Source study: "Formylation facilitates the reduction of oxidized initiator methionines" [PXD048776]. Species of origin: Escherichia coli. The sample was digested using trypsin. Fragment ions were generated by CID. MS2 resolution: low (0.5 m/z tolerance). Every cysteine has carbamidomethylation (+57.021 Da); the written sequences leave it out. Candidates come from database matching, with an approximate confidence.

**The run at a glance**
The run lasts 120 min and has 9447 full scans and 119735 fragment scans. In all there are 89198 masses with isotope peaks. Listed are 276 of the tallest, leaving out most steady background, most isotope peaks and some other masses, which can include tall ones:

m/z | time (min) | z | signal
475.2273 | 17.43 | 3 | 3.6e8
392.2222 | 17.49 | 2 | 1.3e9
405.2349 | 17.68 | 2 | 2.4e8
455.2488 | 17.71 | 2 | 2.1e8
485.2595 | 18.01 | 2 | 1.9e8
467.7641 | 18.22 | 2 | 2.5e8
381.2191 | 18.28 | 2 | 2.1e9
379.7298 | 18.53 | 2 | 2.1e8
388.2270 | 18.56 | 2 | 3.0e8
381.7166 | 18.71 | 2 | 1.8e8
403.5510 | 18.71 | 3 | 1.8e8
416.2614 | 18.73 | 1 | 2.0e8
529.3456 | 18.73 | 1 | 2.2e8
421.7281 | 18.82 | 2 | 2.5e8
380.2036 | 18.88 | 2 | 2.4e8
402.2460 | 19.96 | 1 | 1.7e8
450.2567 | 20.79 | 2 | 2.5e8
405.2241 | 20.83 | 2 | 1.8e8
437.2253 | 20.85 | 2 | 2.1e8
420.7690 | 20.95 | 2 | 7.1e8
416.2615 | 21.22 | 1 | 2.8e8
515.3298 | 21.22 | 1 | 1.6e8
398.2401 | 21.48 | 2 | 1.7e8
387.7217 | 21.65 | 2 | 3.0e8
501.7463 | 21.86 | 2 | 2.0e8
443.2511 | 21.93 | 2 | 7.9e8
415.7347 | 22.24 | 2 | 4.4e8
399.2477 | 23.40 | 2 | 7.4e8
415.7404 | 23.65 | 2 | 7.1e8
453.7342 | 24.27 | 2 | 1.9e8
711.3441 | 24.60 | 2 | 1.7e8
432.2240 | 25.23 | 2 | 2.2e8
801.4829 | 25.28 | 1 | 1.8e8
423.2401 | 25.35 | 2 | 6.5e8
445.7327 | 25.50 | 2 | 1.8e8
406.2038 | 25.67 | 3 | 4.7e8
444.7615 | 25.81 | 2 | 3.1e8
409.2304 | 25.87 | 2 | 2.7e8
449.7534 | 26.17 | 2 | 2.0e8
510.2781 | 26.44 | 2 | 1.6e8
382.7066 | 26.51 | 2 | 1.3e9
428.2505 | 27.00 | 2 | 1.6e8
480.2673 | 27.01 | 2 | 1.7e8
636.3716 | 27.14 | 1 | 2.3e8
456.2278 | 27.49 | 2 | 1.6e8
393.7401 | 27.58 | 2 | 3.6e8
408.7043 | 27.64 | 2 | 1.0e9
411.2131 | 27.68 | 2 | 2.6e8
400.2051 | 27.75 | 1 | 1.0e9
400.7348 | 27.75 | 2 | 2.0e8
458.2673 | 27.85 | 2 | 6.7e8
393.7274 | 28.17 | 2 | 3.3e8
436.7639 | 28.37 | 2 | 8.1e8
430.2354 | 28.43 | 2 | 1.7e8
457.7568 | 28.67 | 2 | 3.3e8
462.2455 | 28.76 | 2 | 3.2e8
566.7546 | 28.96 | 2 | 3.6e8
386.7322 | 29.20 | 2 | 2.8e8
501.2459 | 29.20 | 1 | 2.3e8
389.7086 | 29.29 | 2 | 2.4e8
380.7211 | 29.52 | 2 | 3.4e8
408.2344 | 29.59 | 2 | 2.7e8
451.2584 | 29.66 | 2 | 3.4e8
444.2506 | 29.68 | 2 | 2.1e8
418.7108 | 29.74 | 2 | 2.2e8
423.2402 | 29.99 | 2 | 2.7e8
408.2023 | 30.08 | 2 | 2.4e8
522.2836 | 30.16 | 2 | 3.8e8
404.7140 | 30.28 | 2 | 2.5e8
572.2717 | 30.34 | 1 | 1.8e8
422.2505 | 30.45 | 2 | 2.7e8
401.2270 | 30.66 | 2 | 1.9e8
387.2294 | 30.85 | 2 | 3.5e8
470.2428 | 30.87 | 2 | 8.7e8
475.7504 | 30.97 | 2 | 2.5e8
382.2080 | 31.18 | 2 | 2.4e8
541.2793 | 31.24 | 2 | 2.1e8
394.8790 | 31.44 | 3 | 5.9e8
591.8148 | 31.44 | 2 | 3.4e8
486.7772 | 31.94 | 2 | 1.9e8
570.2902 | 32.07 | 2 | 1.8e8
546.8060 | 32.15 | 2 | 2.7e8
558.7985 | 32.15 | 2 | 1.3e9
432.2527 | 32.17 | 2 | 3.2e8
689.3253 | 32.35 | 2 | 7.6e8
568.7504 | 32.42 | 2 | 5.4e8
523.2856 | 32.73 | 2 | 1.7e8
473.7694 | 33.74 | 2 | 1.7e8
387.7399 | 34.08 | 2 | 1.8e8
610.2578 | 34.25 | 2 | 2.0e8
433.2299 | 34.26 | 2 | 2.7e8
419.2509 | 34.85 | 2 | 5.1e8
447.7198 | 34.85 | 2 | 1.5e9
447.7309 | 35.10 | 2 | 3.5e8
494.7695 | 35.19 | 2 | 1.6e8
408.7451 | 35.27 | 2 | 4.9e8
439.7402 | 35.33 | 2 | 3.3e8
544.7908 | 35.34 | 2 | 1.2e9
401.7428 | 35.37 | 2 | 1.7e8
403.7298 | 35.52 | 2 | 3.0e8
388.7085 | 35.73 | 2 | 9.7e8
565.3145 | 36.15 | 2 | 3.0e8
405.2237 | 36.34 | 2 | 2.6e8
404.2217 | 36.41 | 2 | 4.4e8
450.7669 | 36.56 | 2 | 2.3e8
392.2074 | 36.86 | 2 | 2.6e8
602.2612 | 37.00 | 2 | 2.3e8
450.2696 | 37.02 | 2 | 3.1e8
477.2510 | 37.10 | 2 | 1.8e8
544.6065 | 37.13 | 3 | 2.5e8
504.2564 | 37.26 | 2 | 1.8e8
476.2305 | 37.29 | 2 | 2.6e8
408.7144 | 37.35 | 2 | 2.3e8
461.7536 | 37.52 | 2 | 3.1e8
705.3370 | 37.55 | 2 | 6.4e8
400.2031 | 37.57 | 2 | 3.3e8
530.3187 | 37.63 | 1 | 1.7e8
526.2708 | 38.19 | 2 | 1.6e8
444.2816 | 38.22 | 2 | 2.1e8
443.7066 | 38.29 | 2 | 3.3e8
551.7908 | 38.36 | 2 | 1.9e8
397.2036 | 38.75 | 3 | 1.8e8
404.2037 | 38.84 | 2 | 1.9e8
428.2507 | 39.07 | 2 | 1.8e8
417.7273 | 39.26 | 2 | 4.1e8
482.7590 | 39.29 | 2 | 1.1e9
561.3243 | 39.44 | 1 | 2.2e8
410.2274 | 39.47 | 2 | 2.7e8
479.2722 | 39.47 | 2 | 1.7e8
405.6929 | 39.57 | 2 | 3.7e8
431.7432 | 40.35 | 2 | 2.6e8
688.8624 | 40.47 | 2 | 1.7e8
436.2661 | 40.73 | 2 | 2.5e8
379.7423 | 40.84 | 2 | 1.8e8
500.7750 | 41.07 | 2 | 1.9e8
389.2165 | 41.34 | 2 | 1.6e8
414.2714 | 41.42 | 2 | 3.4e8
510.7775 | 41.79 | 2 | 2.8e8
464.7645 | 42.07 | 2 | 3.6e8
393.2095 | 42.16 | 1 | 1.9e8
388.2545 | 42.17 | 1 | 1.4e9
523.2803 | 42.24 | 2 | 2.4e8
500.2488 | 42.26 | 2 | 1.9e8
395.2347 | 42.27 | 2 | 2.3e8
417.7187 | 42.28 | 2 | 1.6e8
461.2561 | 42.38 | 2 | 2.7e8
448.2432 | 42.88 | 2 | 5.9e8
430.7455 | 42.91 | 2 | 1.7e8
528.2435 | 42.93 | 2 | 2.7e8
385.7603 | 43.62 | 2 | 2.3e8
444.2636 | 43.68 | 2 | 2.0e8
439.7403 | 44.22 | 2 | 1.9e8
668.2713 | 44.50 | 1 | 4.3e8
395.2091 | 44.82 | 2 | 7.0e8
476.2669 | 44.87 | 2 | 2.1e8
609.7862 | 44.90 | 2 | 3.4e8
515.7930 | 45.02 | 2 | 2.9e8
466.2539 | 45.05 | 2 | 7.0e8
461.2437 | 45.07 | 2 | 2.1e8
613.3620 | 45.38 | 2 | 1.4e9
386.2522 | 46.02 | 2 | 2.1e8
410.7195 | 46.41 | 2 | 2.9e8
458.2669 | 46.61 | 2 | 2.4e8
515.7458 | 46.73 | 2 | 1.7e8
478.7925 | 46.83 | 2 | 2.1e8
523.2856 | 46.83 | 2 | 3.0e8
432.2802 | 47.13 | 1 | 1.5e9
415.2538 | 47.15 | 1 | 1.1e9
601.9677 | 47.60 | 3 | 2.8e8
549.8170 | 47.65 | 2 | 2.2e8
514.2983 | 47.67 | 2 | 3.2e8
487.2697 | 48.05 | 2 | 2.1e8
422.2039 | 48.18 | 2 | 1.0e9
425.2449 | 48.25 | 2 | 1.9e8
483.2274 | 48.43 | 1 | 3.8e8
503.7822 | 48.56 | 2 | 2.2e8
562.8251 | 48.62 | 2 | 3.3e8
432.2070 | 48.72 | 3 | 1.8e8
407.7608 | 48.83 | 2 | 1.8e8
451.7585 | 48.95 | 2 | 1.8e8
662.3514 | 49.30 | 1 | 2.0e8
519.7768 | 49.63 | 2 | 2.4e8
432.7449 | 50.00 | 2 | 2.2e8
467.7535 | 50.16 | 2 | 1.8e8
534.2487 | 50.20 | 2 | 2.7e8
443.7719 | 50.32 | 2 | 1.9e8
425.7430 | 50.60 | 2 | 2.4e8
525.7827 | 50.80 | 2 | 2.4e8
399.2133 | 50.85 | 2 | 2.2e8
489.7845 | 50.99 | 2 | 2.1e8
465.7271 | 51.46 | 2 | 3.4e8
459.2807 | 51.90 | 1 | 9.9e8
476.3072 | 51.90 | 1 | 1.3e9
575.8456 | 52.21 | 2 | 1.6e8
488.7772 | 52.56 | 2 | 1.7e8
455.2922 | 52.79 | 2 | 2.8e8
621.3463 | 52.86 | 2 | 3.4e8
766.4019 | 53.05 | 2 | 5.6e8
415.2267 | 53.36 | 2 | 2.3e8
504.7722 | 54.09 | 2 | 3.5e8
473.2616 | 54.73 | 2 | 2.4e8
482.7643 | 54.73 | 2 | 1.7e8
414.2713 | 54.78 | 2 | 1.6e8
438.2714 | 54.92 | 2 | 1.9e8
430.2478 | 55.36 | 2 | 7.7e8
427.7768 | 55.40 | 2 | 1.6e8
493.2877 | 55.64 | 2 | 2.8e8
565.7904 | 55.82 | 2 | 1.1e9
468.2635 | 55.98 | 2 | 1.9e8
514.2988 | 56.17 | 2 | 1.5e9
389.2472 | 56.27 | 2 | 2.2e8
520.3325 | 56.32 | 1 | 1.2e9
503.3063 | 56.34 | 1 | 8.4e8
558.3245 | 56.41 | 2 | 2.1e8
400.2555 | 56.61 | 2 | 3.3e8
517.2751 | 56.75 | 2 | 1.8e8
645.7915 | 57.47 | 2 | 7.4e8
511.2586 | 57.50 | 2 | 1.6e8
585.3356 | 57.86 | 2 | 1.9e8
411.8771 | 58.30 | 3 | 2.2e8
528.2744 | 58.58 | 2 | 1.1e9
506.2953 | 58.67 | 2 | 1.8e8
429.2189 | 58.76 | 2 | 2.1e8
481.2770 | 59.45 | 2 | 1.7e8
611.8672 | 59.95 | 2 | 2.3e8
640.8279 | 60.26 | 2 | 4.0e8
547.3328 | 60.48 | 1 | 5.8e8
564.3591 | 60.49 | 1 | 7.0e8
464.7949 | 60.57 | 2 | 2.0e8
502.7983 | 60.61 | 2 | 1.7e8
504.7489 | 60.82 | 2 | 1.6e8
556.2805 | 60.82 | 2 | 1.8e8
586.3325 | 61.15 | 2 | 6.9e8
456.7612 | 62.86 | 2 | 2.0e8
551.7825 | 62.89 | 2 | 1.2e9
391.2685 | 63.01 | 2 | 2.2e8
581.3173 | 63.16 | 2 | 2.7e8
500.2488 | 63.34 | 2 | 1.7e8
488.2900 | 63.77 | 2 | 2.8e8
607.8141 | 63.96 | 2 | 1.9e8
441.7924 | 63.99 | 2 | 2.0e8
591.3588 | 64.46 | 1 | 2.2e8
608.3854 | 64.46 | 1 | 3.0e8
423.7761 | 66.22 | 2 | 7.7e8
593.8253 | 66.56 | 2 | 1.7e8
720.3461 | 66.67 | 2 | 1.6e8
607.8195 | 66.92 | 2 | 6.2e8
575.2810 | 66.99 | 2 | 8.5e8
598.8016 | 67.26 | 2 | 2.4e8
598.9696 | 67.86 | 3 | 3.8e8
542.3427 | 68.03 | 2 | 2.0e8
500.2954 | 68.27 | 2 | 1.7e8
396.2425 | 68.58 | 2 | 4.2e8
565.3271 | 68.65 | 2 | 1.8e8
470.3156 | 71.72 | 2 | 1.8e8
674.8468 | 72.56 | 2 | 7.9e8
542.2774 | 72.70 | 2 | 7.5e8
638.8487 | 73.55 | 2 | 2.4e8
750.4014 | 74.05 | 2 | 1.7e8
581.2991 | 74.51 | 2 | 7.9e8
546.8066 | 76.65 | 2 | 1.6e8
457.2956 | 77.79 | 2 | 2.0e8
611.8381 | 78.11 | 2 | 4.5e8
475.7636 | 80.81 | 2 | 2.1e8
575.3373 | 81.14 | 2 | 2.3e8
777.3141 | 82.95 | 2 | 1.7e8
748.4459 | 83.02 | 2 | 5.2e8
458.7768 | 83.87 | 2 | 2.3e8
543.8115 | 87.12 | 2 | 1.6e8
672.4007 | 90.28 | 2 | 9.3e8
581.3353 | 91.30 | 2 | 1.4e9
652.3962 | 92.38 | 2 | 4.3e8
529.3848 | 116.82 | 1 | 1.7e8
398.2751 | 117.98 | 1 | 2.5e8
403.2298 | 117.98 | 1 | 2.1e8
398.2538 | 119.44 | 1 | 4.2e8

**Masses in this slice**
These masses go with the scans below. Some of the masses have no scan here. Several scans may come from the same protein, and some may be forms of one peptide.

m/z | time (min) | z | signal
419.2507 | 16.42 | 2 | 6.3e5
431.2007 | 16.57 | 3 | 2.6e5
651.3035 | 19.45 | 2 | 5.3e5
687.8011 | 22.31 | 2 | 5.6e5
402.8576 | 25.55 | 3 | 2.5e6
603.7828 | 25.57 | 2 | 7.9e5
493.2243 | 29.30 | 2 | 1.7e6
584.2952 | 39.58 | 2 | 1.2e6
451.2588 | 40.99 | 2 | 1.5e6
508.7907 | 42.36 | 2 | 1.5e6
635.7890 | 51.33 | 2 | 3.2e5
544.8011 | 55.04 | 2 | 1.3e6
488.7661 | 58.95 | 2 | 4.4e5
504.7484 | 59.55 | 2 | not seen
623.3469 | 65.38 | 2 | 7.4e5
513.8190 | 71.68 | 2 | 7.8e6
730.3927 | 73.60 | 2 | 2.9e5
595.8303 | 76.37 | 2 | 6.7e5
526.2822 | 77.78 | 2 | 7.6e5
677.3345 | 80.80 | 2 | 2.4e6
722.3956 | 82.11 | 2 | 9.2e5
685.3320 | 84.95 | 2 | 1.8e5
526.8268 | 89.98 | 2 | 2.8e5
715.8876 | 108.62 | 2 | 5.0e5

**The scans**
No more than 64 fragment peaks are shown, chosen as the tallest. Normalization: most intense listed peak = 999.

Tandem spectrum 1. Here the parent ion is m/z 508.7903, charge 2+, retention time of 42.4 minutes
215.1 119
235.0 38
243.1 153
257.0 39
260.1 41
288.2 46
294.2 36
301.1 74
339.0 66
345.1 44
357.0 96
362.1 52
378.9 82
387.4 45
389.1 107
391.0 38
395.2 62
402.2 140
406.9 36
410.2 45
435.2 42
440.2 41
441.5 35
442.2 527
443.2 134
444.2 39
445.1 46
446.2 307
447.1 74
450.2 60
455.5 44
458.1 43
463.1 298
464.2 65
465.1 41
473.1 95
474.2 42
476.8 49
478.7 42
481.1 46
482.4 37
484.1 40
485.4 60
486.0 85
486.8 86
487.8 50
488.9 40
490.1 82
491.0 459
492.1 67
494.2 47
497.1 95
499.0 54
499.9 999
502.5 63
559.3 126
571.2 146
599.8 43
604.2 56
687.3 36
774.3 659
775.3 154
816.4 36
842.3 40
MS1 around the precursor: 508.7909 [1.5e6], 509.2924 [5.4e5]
Fragment matches: y2 +LR at 288.2, y3 +T at 389.1, y4 +G at 446.2, y5 +I at 559.3, y6 +Q at 687.3, y7 +S at 774.3, b2 +LE at 243.1, b4 +SQ at 458.1, b5 +I at 571.2, b8 +GTL at 842.3, y7-H2O(2+) at 378.9, b4-H2O at 440.2, a2 at 215.1, prec-H2O(2+) at 499.9, y4 isotope at 447.1, y7 isotope at 775.3
Matches:
1. LESQIGTLR	99%
Protein: Uncharacterized lipoprotein YajI (yajI, P46122)

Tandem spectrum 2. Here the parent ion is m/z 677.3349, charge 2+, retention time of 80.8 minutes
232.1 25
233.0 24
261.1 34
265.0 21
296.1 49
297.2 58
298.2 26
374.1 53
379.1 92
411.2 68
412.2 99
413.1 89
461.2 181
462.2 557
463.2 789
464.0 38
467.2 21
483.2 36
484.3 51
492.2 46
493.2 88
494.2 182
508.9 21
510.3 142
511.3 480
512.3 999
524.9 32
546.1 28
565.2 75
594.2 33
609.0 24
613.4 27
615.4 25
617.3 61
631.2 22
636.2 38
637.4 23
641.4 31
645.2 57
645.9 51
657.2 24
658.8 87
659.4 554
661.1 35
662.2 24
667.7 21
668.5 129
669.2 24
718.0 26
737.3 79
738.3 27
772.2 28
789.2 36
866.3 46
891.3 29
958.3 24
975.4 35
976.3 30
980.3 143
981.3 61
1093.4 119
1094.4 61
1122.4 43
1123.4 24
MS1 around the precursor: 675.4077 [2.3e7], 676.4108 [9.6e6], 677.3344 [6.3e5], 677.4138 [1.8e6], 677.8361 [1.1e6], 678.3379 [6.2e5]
Fragment matches: y2 +GR at 232.1, y3 +F at 379.1, y4 +W at 565.2, y5 +A at 636.2, y6 +T at 737.3, y7 +E at 866.3, y8 +N at 980.3, y9 +L at 1093.4, b2 +M(ox)I at 261.1, b3 +L at 374.1, b5 +NE at 617.3, b7 +TA at 789.2, b8 +W at 975.4, b9 +F at 1122.4, b7-NH3 at 772.2, b8-NH3 at 958.3, prec-H2O(2+) at 668.5, y6 isotope at 738.3, y8 isotope at 981.3, b9 isotope at 1123.4
Matches:
1. M(ox)ILNETAWFGR	90%
Protein: Lactaldehyde reductase (fucO, P0A9S2)

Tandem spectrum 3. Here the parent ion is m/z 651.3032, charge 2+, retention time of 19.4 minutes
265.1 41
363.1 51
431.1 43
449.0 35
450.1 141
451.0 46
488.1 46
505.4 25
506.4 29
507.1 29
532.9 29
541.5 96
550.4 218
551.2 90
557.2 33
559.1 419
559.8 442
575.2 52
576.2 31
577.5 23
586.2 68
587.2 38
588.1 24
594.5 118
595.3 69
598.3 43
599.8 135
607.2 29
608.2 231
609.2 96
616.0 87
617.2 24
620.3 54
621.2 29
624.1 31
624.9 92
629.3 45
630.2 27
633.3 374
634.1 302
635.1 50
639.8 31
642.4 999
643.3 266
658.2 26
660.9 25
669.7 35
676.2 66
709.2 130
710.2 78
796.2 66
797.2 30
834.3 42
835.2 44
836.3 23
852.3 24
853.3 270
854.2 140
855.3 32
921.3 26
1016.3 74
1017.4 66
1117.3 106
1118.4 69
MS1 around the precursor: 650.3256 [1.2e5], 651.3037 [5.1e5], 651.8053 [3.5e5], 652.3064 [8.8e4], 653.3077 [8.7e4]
Fragment matches: y3 +STR at 363.1, y4 +S at 450.1, y5 +T at 551.2, y6 +G at 608.2, y7 +T at 709.2, y8 +S at 796.2, y9 +G at 853.3, y10 +M(diox) at 1016.3, y11 +T at 1117.3, y11(2+) at 559.1, y12(2+) +A at 594.5, b4 at 449.0, b9 at 852.3, b4-H2O at 431.1, b5-H2O at 488.1, b6-H2O at 575.2, b7-H2O at 676.2, b9-H2O at 834.3, b10-H2O at 921.3, prec-H2O(2+) at 642.4, y4 isotope at 451.0, y6 isotope at 609.2, y7 isotope at 710.2, y8 isotope at 797.2, y9 isotope at 854.2, y11 isotope at 1118.4
Matches:
1. IATM(diox)GSTGTSSTR	90%
Protein: Murein hydrolase activator NlpD (nlpD, P0ADA3)

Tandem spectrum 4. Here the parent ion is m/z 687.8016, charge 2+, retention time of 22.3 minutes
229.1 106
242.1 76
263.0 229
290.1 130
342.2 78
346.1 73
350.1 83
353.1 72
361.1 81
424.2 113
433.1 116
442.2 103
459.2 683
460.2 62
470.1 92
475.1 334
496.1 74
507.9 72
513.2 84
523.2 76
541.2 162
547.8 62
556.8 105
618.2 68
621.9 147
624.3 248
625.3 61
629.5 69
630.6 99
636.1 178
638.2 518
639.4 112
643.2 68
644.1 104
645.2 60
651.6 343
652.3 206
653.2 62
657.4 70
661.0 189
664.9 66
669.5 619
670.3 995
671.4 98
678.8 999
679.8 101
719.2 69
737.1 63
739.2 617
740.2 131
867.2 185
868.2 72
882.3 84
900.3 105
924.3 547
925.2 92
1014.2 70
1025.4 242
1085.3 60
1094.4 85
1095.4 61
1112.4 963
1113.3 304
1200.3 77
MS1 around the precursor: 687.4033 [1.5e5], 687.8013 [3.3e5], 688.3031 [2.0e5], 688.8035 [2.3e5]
Fragment matches: y2 +DR at 290.1, y3 +A at 361.1, y4 +N at 475.1, y5 +Y at 638.2, y6 +T at 739.2, y7 +Q at 867.2, y8 +G at 924.3, y9 +T at 1025.4, y9(2+) at 513.2, y10 +S at 1112.4, y10(2+) at 556.8, b2 +VM(diox) at 263.0, b3 +S at 350.1, b6 +TGQ at 636.1, b7 +T at 737.1, b8 +Y at 900.3, b9 +N at 1014.2, b10 +A at 1085.3, b11 +D at 1200.3, y10-H2O at 1094.4, b4-H2O at 433.1, b6-H2O at 618.2, b7-H2O at 719.2, b8-H2O at 882.3, prec-H2O(2+) at 678.8, y6 isotope at 740.2, y7 isotope at 868.2, y8 isotope at 925.2, y10 isotope at 1113.3
Matches:
1. VM(diox)STGQTYNADR	85%
Protein: Elongation factor 4 (lepA, P60787)

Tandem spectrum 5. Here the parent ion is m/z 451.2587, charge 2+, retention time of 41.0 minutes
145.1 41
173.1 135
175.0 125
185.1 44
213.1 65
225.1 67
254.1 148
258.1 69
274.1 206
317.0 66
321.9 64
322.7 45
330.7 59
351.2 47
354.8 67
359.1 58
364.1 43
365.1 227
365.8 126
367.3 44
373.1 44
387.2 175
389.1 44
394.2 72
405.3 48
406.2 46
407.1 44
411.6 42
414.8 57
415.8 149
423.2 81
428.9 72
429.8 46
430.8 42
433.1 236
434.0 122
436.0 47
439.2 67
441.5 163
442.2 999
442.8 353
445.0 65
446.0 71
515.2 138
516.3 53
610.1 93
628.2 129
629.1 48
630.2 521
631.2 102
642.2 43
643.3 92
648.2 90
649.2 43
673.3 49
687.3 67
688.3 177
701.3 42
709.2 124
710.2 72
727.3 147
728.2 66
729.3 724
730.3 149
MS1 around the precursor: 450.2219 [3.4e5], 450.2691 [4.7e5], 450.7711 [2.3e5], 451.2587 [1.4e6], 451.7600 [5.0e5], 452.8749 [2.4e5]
Fragment matches: y1 +R at 175.0, y2 +V at 274.1, y3 +L at 387.2, y4 +Q at 515.2, y5 +N(deam) at 630.2, y6 +V at 729.3, y6(2+) at 365.1, y7(2+) +T at 415.8, b2 +AT at 173.1, b6 at 628.2, b7 +V at 727.3, b3-H2O at 254.1, b7-H2O at 709.2, a2 at 145.1, prec-H2O(2+) at 442.2, y4 isotope at 516.3, b6 isotope at 629.1, y5 isotope at 631.2, b7 isotope at 728.2, y6 isotope at 730.3
Matches:
1. ATVN(deam)QLVR	50%
2. ATVNQ(deam)LVR	50%
Localization is not certain.
Protein: Small ribosomal subunit protein uS12 (rpsL, P0A7S5)

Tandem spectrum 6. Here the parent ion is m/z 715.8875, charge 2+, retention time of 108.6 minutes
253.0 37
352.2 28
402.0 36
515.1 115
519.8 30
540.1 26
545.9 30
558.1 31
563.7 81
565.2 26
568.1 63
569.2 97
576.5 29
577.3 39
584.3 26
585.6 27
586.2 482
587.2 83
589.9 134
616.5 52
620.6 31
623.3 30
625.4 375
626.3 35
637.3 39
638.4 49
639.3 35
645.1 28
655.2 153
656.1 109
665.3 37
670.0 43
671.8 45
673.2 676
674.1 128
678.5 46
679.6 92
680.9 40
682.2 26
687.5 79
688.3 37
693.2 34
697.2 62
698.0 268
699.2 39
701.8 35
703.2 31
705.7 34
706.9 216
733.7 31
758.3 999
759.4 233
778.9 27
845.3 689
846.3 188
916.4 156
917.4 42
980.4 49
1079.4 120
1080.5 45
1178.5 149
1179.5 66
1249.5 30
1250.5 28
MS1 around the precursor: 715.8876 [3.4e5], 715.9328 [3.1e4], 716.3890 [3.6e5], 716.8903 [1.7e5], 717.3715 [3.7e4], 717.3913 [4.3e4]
Fragment matches: none made
Matches: unknown

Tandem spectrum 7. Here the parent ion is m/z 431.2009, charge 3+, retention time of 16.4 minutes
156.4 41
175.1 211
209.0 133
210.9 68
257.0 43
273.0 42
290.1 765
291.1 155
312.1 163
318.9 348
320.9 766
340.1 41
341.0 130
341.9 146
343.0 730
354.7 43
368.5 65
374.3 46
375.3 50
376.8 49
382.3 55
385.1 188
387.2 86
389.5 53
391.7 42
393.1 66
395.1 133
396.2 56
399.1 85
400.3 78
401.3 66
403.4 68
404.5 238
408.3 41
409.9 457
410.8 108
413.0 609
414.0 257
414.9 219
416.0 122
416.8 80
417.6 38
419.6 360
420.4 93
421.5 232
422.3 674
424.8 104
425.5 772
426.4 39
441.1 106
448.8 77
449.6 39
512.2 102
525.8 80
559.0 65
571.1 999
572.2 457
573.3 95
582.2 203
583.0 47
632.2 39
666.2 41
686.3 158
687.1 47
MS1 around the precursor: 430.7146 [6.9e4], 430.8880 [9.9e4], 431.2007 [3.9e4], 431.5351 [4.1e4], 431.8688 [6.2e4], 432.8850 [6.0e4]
Fragment matches: y1 +R at 175.1, y2 +H at 312.1, y3 +E at 441.1, y4 +A at 512.2, y6(2+) +M(diox)N at 395.1, y8(2+) +NM(ox) at 525.8, y9(2+) +L at 582.2, b5 at 666.2, prec-H2O(3+) at 425.5
Matches:
1. KLNM(ox)M(diox)NAEHR	40%
Protein: Probable Fe(2+)-trafficking protein (yggX, P0A8P4), if the peptide is right

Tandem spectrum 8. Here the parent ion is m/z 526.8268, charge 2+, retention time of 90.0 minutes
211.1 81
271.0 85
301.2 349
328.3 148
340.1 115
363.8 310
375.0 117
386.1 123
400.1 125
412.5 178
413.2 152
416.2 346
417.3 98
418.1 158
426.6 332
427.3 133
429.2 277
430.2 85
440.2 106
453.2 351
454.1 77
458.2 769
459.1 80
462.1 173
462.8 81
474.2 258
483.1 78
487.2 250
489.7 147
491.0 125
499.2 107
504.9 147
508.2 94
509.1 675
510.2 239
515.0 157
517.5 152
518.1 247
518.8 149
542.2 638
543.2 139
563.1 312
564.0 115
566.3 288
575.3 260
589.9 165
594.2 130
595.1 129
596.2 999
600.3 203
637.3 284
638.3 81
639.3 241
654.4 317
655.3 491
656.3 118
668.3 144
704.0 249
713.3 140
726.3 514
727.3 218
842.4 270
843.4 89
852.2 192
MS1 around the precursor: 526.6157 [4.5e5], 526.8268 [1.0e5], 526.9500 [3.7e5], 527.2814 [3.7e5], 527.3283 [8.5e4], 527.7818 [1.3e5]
Fragment matches: y4 at 416.2, y5 +A at 487.2, y6 +I at 600.3, y6(2+) at 301.2, y7 +I at 713.3, y8 +E at 842.4, b2 +(+26)-AI at 211.1, b3 +E at 340.1, b4 +I at 453.2, b5 +I at 566.3, b6 +A at 637.3, y2-NH3 at 271.0, y4 isotope at 417.3, b4 isotope at 454.1, b6 isotope at 638.3, y8 isotope at 843.4
Matches:
1. (+26)-AIEIIAGALR	85%
Protein: Lactaldehyde reductase (fucO, P0A9S2)

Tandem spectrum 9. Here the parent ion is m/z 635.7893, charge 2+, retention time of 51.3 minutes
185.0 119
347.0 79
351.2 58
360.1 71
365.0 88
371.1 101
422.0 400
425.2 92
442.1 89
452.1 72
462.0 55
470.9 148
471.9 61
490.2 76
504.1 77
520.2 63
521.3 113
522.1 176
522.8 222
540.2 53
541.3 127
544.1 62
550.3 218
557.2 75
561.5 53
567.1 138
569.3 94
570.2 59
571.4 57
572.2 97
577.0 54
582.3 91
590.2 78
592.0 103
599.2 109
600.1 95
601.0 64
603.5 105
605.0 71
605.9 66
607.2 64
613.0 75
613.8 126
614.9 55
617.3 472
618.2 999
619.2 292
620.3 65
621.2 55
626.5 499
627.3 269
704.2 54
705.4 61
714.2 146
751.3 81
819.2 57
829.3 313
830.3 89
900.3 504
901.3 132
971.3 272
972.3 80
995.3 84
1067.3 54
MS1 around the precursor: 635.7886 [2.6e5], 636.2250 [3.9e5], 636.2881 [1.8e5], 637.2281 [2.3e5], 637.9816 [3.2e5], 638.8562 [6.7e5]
Fragment matches: y3 +FGK at 351.2, y4 +T at 452.1, y5 +D at 567.1, y6 +F at 714.2, y7 +D at 829.3, y8 +A at 900.3, y9 +A at 971.3, y10(2+) +Q at 550.3, y11(2+) +N at 607.2, b4 at 371.1, b5 +A at 442.1, b6 +D at 557.2, b7 +F at 704.2, b8 +D at 819.2, b10 +TF at 1067.3, y10-H2O(2+) at 541.3, b5-NH3 at 425.2, b6-NH3 at 540.2, prec-H2O(2+) at 626.5, y7 isotope at 830.3, y8 isotope at 901.3, y9 isotope at 972.3
Matches:
1. GNQAADFDTFGK	99%
Protein: Glucarate dehydratase-related protein (gudX, Q46915)

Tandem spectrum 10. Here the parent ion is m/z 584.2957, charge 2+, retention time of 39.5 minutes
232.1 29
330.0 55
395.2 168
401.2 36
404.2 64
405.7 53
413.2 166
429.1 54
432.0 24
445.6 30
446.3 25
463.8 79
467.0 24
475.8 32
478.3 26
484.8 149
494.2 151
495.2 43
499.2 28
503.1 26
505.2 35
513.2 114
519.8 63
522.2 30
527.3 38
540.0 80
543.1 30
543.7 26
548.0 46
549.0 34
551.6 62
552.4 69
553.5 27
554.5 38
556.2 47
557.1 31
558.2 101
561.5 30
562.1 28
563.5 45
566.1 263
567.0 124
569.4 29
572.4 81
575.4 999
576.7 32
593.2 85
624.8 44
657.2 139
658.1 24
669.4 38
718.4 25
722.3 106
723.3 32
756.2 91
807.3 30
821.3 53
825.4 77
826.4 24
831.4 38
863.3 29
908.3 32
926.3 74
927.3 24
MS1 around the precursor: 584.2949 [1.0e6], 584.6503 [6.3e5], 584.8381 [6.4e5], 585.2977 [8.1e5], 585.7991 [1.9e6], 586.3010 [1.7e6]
Fragment matches: y2 +GR at 232.1, y3 +Y at 395.2, y4 +V at 494.2, y5 +V at 593.2, y6 +E at 722.3, y7 +V at 821.3, y8(2+) +M(ox) at 484.8, b4 at 446.3, b3-NH3 at 330.0, b4-NH3 at 429.1, b5-NH3 at 558.2, b6-NH3 at 657.2, prec-H2O(2+) at 575.4, y4 isotope at 495.2, b6-NH3 isotope at 658.1, y6 isotope at 723.3
Matches:
1. QAM(ox)VEVVYGR	99%
Protein: Bacterial microcompartment shell protein EutL (eutL, P76541)

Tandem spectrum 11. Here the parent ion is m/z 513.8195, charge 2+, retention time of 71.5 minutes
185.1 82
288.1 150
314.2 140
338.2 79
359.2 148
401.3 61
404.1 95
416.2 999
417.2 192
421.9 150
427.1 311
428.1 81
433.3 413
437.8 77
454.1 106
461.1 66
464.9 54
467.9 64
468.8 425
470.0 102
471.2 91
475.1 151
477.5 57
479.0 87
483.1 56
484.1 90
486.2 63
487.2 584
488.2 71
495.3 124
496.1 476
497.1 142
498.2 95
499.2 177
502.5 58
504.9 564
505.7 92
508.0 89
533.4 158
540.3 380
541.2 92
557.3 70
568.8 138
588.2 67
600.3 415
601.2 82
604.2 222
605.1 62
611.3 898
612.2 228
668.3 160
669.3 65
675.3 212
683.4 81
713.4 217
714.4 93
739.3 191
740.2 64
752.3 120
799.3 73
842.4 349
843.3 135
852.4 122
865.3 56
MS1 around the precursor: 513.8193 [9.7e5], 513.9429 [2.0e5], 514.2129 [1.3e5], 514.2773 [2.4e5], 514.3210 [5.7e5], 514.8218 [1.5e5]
Relative to scan 8, the neutral mass is about 26.01 Da lighter. The peaks in common include that scan's y4, y5, y6, y7 and y8. Shifted by that mass: that scan's b2 to 185.1, b3 to 314.2, b4 to 427.1, b5 to 540.3, b6 to 611.3.
Fragment matches: y2 +LR at 288.1, y3 +A at 359.2, y4 +G at 416.2, y5 +A at 487.2, y6 +I at 600.3, y7 +I at 713.4, y8 +E at 842.4, y8(2+) at 421.9, b2 +AI at 185.1, b3 +E at 314.2, b4 +I at 427.1, b5 +I at 540.3, b6 +A at 611.3, b7 +G at 668.3, b8 +A at 739.3, b9 +L at 852.4, prec-H2O(2+) at 504.9, y4 isotope at 417.2, b4 isotope at 428.1, y5 isotope at 488.2, b5 isotope at 541.2, y6 isotope at 601.2, b6 isotope at 612.2, b7 isotope at 669.3, y7 isotope at 714.4, b8 isotope at 740.2, y8 isotope at 843.3
Matches:
1. AIEIIAGALR	99%
Protein: Lactaldehyde reductase (fucO, P0A9S2)

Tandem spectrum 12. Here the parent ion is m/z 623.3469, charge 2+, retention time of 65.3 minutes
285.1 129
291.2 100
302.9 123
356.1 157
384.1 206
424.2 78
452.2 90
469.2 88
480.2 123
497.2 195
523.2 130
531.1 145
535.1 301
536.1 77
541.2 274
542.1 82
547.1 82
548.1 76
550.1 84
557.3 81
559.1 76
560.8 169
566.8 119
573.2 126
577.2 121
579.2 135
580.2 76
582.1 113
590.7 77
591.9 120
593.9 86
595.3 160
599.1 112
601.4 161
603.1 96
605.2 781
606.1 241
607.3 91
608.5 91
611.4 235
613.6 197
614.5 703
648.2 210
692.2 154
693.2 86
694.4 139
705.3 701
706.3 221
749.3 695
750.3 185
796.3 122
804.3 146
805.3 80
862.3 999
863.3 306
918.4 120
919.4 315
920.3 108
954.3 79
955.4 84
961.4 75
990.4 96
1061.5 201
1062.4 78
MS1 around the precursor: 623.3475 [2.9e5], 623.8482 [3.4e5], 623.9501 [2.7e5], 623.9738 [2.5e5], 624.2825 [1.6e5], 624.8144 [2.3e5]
Fragment matches: y4 at 535.1, y5 +L at 648.2, y6 +T at 749.3, y7 +I at 862.3, y8 +V at 961.4, y10(2+) +GN at 566.8, b3 +LGN at 285.1, b4 +V at 384.1, b5 +I at 497.2, b5-NH3 at 480.2, b7-NH3 at 694.4, a4 at 356.1, a5 at 469.2, prec-H2O(2+) at 614.5, y4 isotope at 536.1, y6 isotope at 750.3, y7 isotope at 863.3
Matches:
1. LGNVITLCVEK	99%
Protein: Elongation factor 4 (lepA, P60787)

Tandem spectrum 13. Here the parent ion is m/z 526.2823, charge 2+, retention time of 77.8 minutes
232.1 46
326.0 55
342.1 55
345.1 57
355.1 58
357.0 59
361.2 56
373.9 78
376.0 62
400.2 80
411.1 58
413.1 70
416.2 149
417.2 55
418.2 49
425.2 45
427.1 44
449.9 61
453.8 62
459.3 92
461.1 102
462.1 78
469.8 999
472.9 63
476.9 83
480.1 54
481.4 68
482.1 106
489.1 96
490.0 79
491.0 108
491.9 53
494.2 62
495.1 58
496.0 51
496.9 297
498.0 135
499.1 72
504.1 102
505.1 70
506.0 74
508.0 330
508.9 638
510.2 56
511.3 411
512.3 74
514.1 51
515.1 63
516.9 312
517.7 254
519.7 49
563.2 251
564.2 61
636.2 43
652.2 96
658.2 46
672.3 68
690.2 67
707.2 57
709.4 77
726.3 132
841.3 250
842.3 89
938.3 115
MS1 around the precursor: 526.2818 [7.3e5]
Fragment matches: y2 +GR at 232.1, y3 +I at 345.1, y4 +A at 416.2, y5 +F at 563.2, y6 +Y at 726.3, y7 +D at 841.3, y8 +P at 938.3, y8(2+) at 469.8, b3 +LPD at 326.0, b4 +Y at 489.1, b5 +F at 636.2, b6 +A at 707.2, y6-NH3 at 709.4, prec-H2O(2+) at 516.9, y4 isotope at 417.2, y5 isotope at 564.2, y7 isotope at 842.3
Matches:
1. LPDYFAIGR	99%
Protein: Uroporphyrinogen-III synthase (hemD, P09126)

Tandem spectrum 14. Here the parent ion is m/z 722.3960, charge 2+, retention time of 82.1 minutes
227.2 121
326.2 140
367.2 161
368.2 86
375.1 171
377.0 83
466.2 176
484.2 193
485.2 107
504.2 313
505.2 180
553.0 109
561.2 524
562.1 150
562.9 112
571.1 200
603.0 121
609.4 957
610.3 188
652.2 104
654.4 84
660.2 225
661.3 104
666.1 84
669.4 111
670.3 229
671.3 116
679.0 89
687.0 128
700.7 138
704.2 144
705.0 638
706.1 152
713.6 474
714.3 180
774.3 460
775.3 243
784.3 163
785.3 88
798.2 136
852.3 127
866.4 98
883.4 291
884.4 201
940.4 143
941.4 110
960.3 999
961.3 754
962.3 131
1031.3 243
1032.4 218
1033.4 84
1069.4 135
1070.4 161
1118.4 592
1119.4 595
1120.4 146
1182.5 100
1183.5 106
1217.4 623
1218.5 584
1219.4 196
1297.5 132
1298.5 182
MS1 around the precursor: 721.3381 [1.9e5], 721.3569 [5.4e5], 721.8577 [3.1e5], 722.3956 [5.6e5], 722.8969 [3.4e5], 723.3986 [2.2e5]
Fragment matches: y3 +LDK at 375.1, y4 +E at 504.2, y5 +G at 561.2, y6 +V at 660.2, y7 +N at 774.3, y8 +W at 960.3, y9 +A at 1031.3, y10 +S at 1118.4, y11 +V at 1217.4, y11(2+) at 609.4, b2 +II at 227.2, b3 +V at 326.2, b5 +SA at 484.2, b6 +W at 670.3, b7 +N at 784.3, b8 +V at 883.4, b9 +G at 940.4, b10 +E at 1069.4, b11 +L at 1182.5, b12 +D at 1297.5, b5-H2O at 466.2, b6-H2O at 652.2, b8-NH3 at 866.4, prec-H2O(2+) at 713.6, y5 isotope at 562.1, y6 isotope at 661.3, b6 isotope at 671.3, y7 isotope at 775.3, b7 isotope at 785.3, b8 isotope at 884.4, b9 isotope at 941.4, y8 isotope at 961.3, y11 isotope at 1218.5
Matches:
1. IIVSAWNVGELDK	99%
Protein: Thymidylate synthase (thyA, P0A886)

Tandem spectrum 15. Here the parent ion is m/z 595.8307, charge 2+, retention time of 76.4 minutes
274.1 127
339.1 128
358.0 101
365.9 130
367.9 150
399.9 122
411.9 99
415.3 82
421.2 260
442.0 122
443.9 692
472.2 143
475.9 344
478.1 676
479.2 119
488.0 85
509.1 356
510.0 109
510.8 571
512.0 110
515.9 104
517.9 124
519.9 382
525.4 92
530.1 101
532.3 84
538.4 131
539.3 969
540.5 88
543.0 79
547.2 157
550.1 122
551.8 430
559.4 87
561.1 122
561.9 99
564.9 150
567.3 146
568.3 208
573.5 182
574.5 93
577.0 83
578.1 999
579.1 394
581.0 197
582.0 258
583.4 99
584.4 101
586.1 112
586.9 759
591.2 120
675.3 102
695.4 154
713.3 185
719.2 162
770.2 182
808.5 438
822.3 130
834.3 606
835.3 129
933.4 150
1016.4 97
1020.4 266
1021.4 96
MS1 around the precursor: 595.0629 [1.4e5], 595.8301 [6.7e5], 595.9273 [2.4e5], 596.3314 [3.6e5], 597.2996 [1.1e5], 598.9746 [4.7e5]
Fragment matches: y2 +VR at 274.1, y3 +F at 421.2, y4 +G at 478.1, y5 +L at 591.2, y6 +Q at 719.2, y7 +D at 834.3, y8 +V at 933.4, y9 +S at 1020.4, y9(2+) at 510.8, y10(2+) +I at 567.3, b5 at 472.2, b7 +QL at 713.3, b8 +G at 770.2, b10 +FV at 1016.4, b4-H2O at 339.1, prec-H2O(2+) at 586.9, y4 isotope at 479.2, y7 isotope at 835.3, y9 isotope at 1021.4
Matches:
1. GISVDQLGFVR	99%
Protein: Uncharacterized lipoprotein YajI (yajI, P46122)

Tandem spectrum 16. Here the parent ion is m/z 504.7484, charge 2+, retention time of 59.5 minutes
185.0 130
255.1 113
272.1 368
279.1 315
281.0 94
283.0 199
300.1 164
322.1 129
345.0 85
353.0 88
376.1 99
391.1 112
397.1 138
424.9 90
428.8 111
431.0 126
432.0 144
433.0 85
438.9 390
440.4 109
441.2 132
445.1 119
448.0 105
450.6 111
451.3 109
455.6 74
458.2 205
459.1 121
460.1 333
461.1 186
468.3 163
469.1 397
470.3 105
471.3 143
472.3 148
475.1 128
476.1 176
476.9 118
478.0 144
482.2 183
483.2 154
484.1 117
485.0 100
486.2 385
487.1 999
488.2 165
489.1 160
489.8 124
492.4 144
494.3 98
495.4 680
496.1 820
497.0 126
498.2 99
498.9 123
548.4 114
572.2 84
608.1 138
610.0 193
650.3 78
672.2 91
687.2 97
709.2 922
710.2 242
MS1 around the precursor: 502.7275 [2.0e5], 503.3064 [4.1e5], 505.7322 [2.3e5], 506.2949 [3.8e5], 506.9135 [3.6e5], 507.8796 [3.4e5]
Fragment matches: y2 +FR at 322.1, y5 +GND at 608.1, y6 +T at 709.2, b2 +WI at 300.1, b4 +TG at 458.2, b5 +N at 572.2, b6 +D at 687.2, a2 at 272.1, prec-H2O(2+) at 496.1, y6 isotope at 710.2
Matches:
1. WITGNDFR	95%
Protein: Murein hydrolase activator NlpD (nlpD, P0ADA3)

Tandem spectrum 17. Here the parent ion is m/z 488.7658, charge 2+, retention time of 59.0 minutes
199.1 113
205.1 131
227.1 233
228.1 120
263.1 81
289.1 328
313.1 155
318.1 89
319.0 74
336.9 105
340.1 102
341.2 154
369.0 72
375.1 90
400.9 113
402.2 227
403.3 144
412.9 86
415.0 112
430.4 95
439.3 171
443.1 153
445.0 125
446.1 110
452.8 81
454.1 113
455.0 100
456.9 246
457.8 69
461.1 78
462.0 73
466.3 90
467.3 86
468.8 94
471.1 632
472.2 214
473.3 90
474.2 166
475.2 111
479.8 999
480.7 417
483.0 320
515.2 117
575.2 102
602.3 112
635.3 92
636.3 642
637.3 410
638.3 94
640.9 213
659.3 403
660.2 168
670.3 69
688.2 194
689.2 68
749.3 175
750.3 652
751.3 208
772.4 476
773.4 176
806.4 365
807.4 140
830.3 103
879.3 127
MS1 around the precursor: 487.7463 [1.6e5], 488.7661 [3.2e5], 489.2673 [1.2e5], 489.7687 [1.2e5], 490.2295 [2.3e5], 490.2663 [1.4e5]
Fragment matches: y3 +GGR at 289.1, y4 +L at 402.2, y5 +L at 515.2, y6 +S at 602.3, y7 +G at 659.3, y8 +L at 772.4, b2 +GM(ox) at 205.1, b3 +L at 318.1, b4 +G at 375.1, b6 +SL at 575.2, b7 +L at 688.2, b7-H2O at 670.3, prec-H2O(2+) at 479.8, y7 isotope at 660.2, b7 isotope at 689.2, y8 isotope at 773.4
Matches:
1. GM(ox)LGSLLGGR	99%
Protein: Uncharacterized protein YjgR (yjgR, P39342)

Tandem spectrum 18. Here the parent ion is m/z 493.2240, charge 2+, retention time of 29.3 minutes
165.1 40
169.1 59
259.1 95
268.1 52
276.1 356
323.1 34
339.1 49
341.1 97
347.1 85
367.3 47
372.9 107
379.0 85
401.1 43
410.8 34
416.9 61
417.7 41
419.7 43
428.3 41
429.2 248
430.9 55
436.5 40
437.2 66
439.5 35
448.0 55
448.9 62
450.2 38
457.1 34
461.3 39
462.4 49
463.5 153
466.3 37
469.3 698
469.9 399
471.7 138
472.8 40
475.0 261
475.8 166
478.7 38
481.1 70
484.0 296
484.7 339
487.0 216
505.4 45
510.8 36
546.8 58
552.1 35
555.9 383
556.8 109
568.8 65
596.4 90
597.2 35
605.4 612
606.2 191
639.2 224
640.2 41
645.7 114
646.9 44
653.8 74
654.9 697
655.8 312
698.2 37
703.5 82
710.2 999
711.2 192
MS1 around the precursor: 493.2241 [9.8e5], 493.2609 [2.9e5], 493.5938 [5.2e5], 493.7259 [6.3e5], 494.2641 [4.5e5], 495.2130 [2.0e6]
Fragment matches: y3 +M(diox)VR at 437.2, y4 +D at 552.1, y5 +S at 639.2, y6 +A at 710.2, b2 +FQ at 276.1, b3 +A at 347.1, b2-NH3 at 259.1, prec-H2O(2+) at 484.0, y5 isotope at 640.2, y6 isotope at 711.2
Matches:
1. FQASDM(diox)VR	90%
Protein: Elongation factor 4 (lepA, P60787)

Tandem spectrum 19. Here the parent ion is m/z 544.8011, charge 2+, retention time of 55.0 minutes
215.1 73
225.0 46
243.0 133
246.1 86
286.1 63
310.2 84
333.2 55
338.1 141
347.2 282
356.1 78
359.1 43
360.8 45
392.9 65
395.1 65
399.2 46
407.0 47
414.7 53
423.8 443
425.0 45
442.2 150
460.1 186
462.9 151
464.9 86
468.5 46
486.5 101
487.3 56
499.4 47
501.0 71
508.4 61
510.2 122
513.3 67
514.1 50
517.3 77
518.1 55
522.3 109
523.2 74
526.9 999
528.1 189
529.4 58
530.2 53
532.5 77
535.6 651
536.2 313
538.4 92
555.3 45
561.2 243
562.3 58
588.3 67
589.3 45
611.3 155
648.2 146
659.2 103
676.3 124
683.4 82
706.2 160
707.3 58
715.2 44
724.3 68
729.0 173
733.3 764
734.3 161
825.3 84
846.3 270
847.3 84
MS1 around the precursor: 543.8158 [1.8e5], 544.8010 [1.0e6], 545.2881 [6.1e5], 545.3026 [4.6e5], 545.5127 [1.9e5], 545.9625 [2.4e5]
Fragment matches: y2 +AR at 246.1, y3 +T at 347.2, y4 +L at 460.1, y5 +T at 561.2, y6 +D at 676.3, y7 +G at 733.3, y8 +I at 846.3, y8(2+) at 423.8, b2 +EL at 243.0, b3 +I at 356.1, y4-H2O at 442.2, y6-NH3 at 659.2, y7-H2O at 715.2, b2-H2O at 225.0, b3-H2O at 338.1, b4-H2O at 395.1, b5-H2O at 510.2, b6-H2O at 611.3, b7-H2O at 724.3, b8-H2O at 825.3, a2 at 215.1, prec-H2O(2+) at 535.6, y5 isotope at 562.3, y7 isotope at 734.3, y8 isotope at 847.3
Matches:
1. ELIGDTLTAR	99%
Protein: Uroporphyrinogen-III synthase (hemD, P09126)

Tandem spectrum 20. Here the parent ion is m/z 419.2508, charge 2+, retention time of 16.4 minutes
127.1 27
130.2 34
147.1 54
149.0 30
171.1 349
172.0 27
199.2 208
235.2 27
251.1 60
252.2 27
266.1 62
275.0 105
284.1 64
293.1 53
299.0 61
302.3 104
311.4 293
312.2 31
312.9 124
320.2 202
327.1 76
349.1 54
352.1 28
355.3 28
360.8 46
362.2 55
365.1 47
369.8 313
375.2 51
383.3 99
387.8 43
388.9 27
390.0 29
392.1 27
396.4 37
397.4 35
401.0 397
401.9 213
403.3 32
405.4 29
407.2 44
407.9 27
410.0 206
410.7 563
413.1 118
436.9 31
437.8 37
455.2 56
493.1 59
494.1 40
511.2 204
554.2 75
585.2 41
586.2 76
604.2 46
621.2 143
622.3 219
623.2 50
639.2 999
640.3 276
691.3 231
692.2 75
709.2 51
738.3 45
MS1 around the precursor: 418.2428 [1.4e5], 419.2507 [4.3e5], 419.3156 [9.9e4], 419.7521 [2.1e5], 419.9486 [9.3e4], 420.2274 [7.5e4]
Fragment matches: y1 +K at 147.1, y2 +H at 284.1, y3 +V at 383.3, y4 +Q at 511.2, y5 +Q at 639.2, y5(2+) at 320.2, y6 +V at 738.3, y6(2+) at 369.8, b2 +VV at 199.2, b3 +Q at 327.1, b4 +Q at 455.2, b5 +V at 554.2, b6 +H at 691.3, y2-H2O at 266.1, y5-NH3 at 622.3, a2 at 171.1, prec-H2O(2+) at 410.0, y5-NH3 isotope at 623.2, y5 isotope at 640.3, b6 isotope at 692.2
Matches:
1. VVQQVHK	99%
Protein: Glucarate dehydratase-related protein (gudX, Q46915)

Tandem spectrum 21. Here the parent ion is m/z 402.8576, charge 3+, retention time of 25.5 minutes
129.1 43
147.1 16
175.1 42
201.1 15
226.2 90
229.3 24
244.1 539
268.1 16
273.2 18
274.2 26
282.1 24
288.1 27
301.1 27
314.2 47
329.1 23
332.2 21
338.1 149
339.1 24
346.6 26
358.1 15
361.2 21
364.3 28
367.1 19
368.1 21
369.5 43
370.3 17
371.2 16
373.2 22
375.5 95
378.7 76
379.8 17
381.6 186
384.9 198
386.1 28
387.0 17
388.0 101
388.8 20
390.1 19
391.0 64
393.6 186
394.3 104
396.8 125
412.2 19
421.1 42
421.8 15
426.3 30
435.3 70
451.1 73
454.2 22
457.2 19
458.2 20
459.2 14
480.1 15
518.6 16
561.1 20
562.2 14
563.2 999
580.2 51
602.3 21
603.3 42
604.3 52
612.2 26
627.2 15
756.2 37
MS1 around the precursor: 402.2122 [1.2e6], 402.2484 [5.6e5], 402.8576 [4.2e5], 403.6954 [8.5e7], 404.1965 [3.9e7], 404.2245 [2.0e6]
Fragment matches: y1 +R at 175.1, y2 +Y at 338.1, y3 +L at 451.1, y3(2+) at 226.2, y4 +E at 580.2, b4 at 480.1, b5 +M(ox) at 627.2, b5(2+) at 314.2, b6 +E at 756.2, b6(2+) at 378.7, b7(2+) +L at 435.3, y4-NH3 at 563.2, prec-H2O(3+) at 396.8
Matches:
1. VHQDM(ox)ELYR	98%
Protein: Quercetin 2,3-dioxygenase (yhhW, P58116)

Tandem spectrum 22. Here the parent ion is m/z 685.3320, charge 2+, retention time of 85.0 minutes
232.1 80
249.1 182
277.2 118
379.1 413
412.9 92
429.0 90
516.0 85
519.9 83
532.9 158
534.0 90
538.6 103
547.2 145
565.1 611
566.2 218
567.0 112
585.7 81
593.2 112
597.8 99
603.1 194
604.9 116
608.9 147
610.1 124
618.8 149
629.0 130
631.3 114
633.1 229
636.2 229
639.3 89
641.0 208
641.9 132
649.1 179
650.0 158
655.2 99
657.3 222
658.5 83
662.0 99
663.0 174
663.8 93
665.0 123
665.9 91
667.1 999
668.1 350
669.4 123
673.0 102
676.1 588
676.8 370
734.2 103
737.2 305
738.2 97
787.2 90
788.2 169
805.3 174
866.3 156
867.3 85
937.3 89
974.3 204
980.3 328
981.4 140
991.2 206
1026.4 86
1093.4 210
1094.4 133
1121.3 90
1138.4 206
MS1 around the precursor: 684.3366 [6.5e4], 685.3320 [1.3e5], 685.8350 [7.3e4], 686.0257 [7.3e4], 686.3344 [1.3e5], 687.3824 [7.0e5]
Against scan 2, this peptide measures about 15.99 Da heavier. Recurring here: scan 2's y2, y3, y4, y5, y6, y7, y8 and y9. Moved by the same mass: that scan's b5 to 633.1, b7 to 805.3, b8 to 991.2, b9 to 1138.4.
Fragment matches: y2 +GR at 232.1, y3 +F at 379.1, y4 +W at 565.1, y5 +A at 636.2, y6 +T at 737.2, y7 +E at 866.3, y8 +N at 980.3, y9 +L at 1093.4, b5 at 633.1, b6 +T at 734.2, b7 +A at 805.3, b8 +W at 991.2, b9 +F at 1138.4, b7-H2O at 787.2, b7-NH3 at 788.2, b8-NH3 at 974.3, b9-NH3 at 1121.3, y9(2+) or y4-H2O at 547.2, prec-H2O(2+) at 676.1, y4 isotope at 566.2, y6 isotope at 738.2, y7 isotope at 867.3, y8 isotope at 981.4, y9 isotope at 1094.4
Matches:
1. M(diox)ILNETAWFGR	85%
Protein: Lactaldehyde reductase (fucO, P0A9S2)

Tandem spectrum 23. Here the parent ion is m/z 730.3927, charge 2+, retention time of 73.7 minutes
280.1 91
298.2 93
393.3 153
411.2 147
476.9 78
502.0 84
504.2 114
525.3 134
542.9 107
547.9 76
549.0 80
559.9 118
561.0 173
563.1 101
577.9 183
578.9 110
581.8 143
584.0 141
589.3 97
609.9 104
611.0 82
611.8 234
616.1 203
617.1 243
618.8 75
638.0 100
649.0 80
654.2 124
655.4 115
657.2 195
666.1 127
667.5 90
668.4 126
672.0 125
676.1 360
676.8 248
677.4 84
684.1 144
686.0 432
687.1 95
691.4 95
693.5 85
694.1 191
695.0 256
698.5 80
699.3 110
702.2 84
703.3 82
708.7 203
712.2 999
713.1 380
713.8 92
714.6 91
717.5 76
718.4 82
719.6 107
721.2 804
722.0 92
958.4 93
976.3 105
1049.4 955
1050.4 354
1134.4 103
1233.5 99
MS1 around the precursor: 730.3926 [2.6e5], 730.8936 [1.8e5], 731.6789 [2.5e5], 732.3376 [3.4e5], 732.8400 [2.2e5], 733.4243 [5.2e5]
Fragment matches: y4 at 504.2, y8 at 976.3, y10 +SA at 1134.4, y11 +V at 1233.5, y8-H2O at 958.4, b6-H2O at 668.4, a3 at 298.2, prec-H2O(2+) at 721.2
Matches:
1. IIVSAW(ox)NVGELDK	25%
Protein: Thymidylate synthase (thyA, P0A886), if the peptide is right

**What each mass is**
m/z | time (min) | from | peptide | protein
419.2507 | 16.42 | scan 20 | VVQQVHK | gudX
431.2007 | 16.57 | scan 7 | KLNM(ox)M(diox)NAEHR (only a guess) | yggX, if the peptide is right
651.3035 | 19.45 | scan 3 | IATM(diox)GSTGTSSTR | nlpD
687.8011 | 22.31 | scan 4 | VM(diox)STGQTYNADR | lepA
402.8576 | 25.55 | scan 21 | VHQDM(ox)ELYR | yhhW
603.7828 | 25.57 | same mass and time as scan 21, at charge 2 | VHQDM(ox)ELYR | yhhW
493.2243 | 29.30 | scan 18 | FQASDM(diox)VR | lepA
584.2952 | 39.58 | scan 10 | QAM(ox)VEVVYGR | eutL
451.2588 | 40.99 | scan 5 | ATVN(deam)QLVR (site uncertain) | rpsL
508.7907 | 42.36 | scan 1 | LESQIGTLR | yajI
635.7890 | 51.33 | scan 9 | GNQAADFDTFGK | gudX
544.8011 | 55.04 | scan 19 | ELIGDTLTAR | hemD
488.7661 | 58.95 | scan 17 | GM(ox)LGSLLGGR | yjgR
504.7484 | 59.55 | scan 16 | WITGNDFR | nlpD
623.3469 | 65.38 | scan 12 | LGNVITLCVEK | lepA
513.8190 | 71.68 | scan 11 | AIEIIAGALR | fucO
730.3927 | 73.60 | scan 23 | IIVSAW(ox)NVGELDK (only a guess) | thyA, if the peptide is right
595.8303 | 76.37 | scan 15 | GISVDQLGFVR | yajI
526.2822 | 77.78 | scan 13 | LPDYFAIGR | hemD
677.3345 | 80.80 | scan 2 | M(ox)ILNETAWFGR | fucO
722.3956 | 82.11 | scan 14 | IIVSAWNVGELDK | thyA
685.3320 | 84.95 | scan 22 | M(diox)ILNETAWFGR | fucO
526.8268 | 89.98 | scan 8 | (+26)-AIEIIAGALR | fucO
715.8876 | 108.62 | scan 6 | unknown | -

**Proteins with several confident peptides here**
- Scans 1 and 15: 2 peptides of Uncharacterized lipoprotein YajI (yajI, P46122). These scans cover residues 76-84 and 160-170 of its 179 residues.
- Scans 2, 8, 11 and 22: 2 peptides of Lactaldehyde reductase (fucO, P0A9S2). These scans cover residues 5-15 and 220-229 of its 382 residues.
- Scans 3 and 16: 2 peptides of Murein hydrolase activator NlpD (nlpD, P0ADA3). These scans cover residues 136-143 and 346-358 of its 379 residues.
- Scans 4, 12 and 18: 3 peptides of Elongation factor 4 (lepA, P60787). These scans cover residues 225-236, 415-425 and 475-482 of its 599 residues.
- Scans 9 and 20: 2 peptides of Glucarate dehydratase-related protein (gudX, Q46915). These scans cover residues 82-100 of its 446 residues.
- Scans 13 and 19: 2 peptides of Uroporphyrinogen-III synthase (hemD, P09126). These scans cover residues 81-89 and 139-148 of its 246 residues.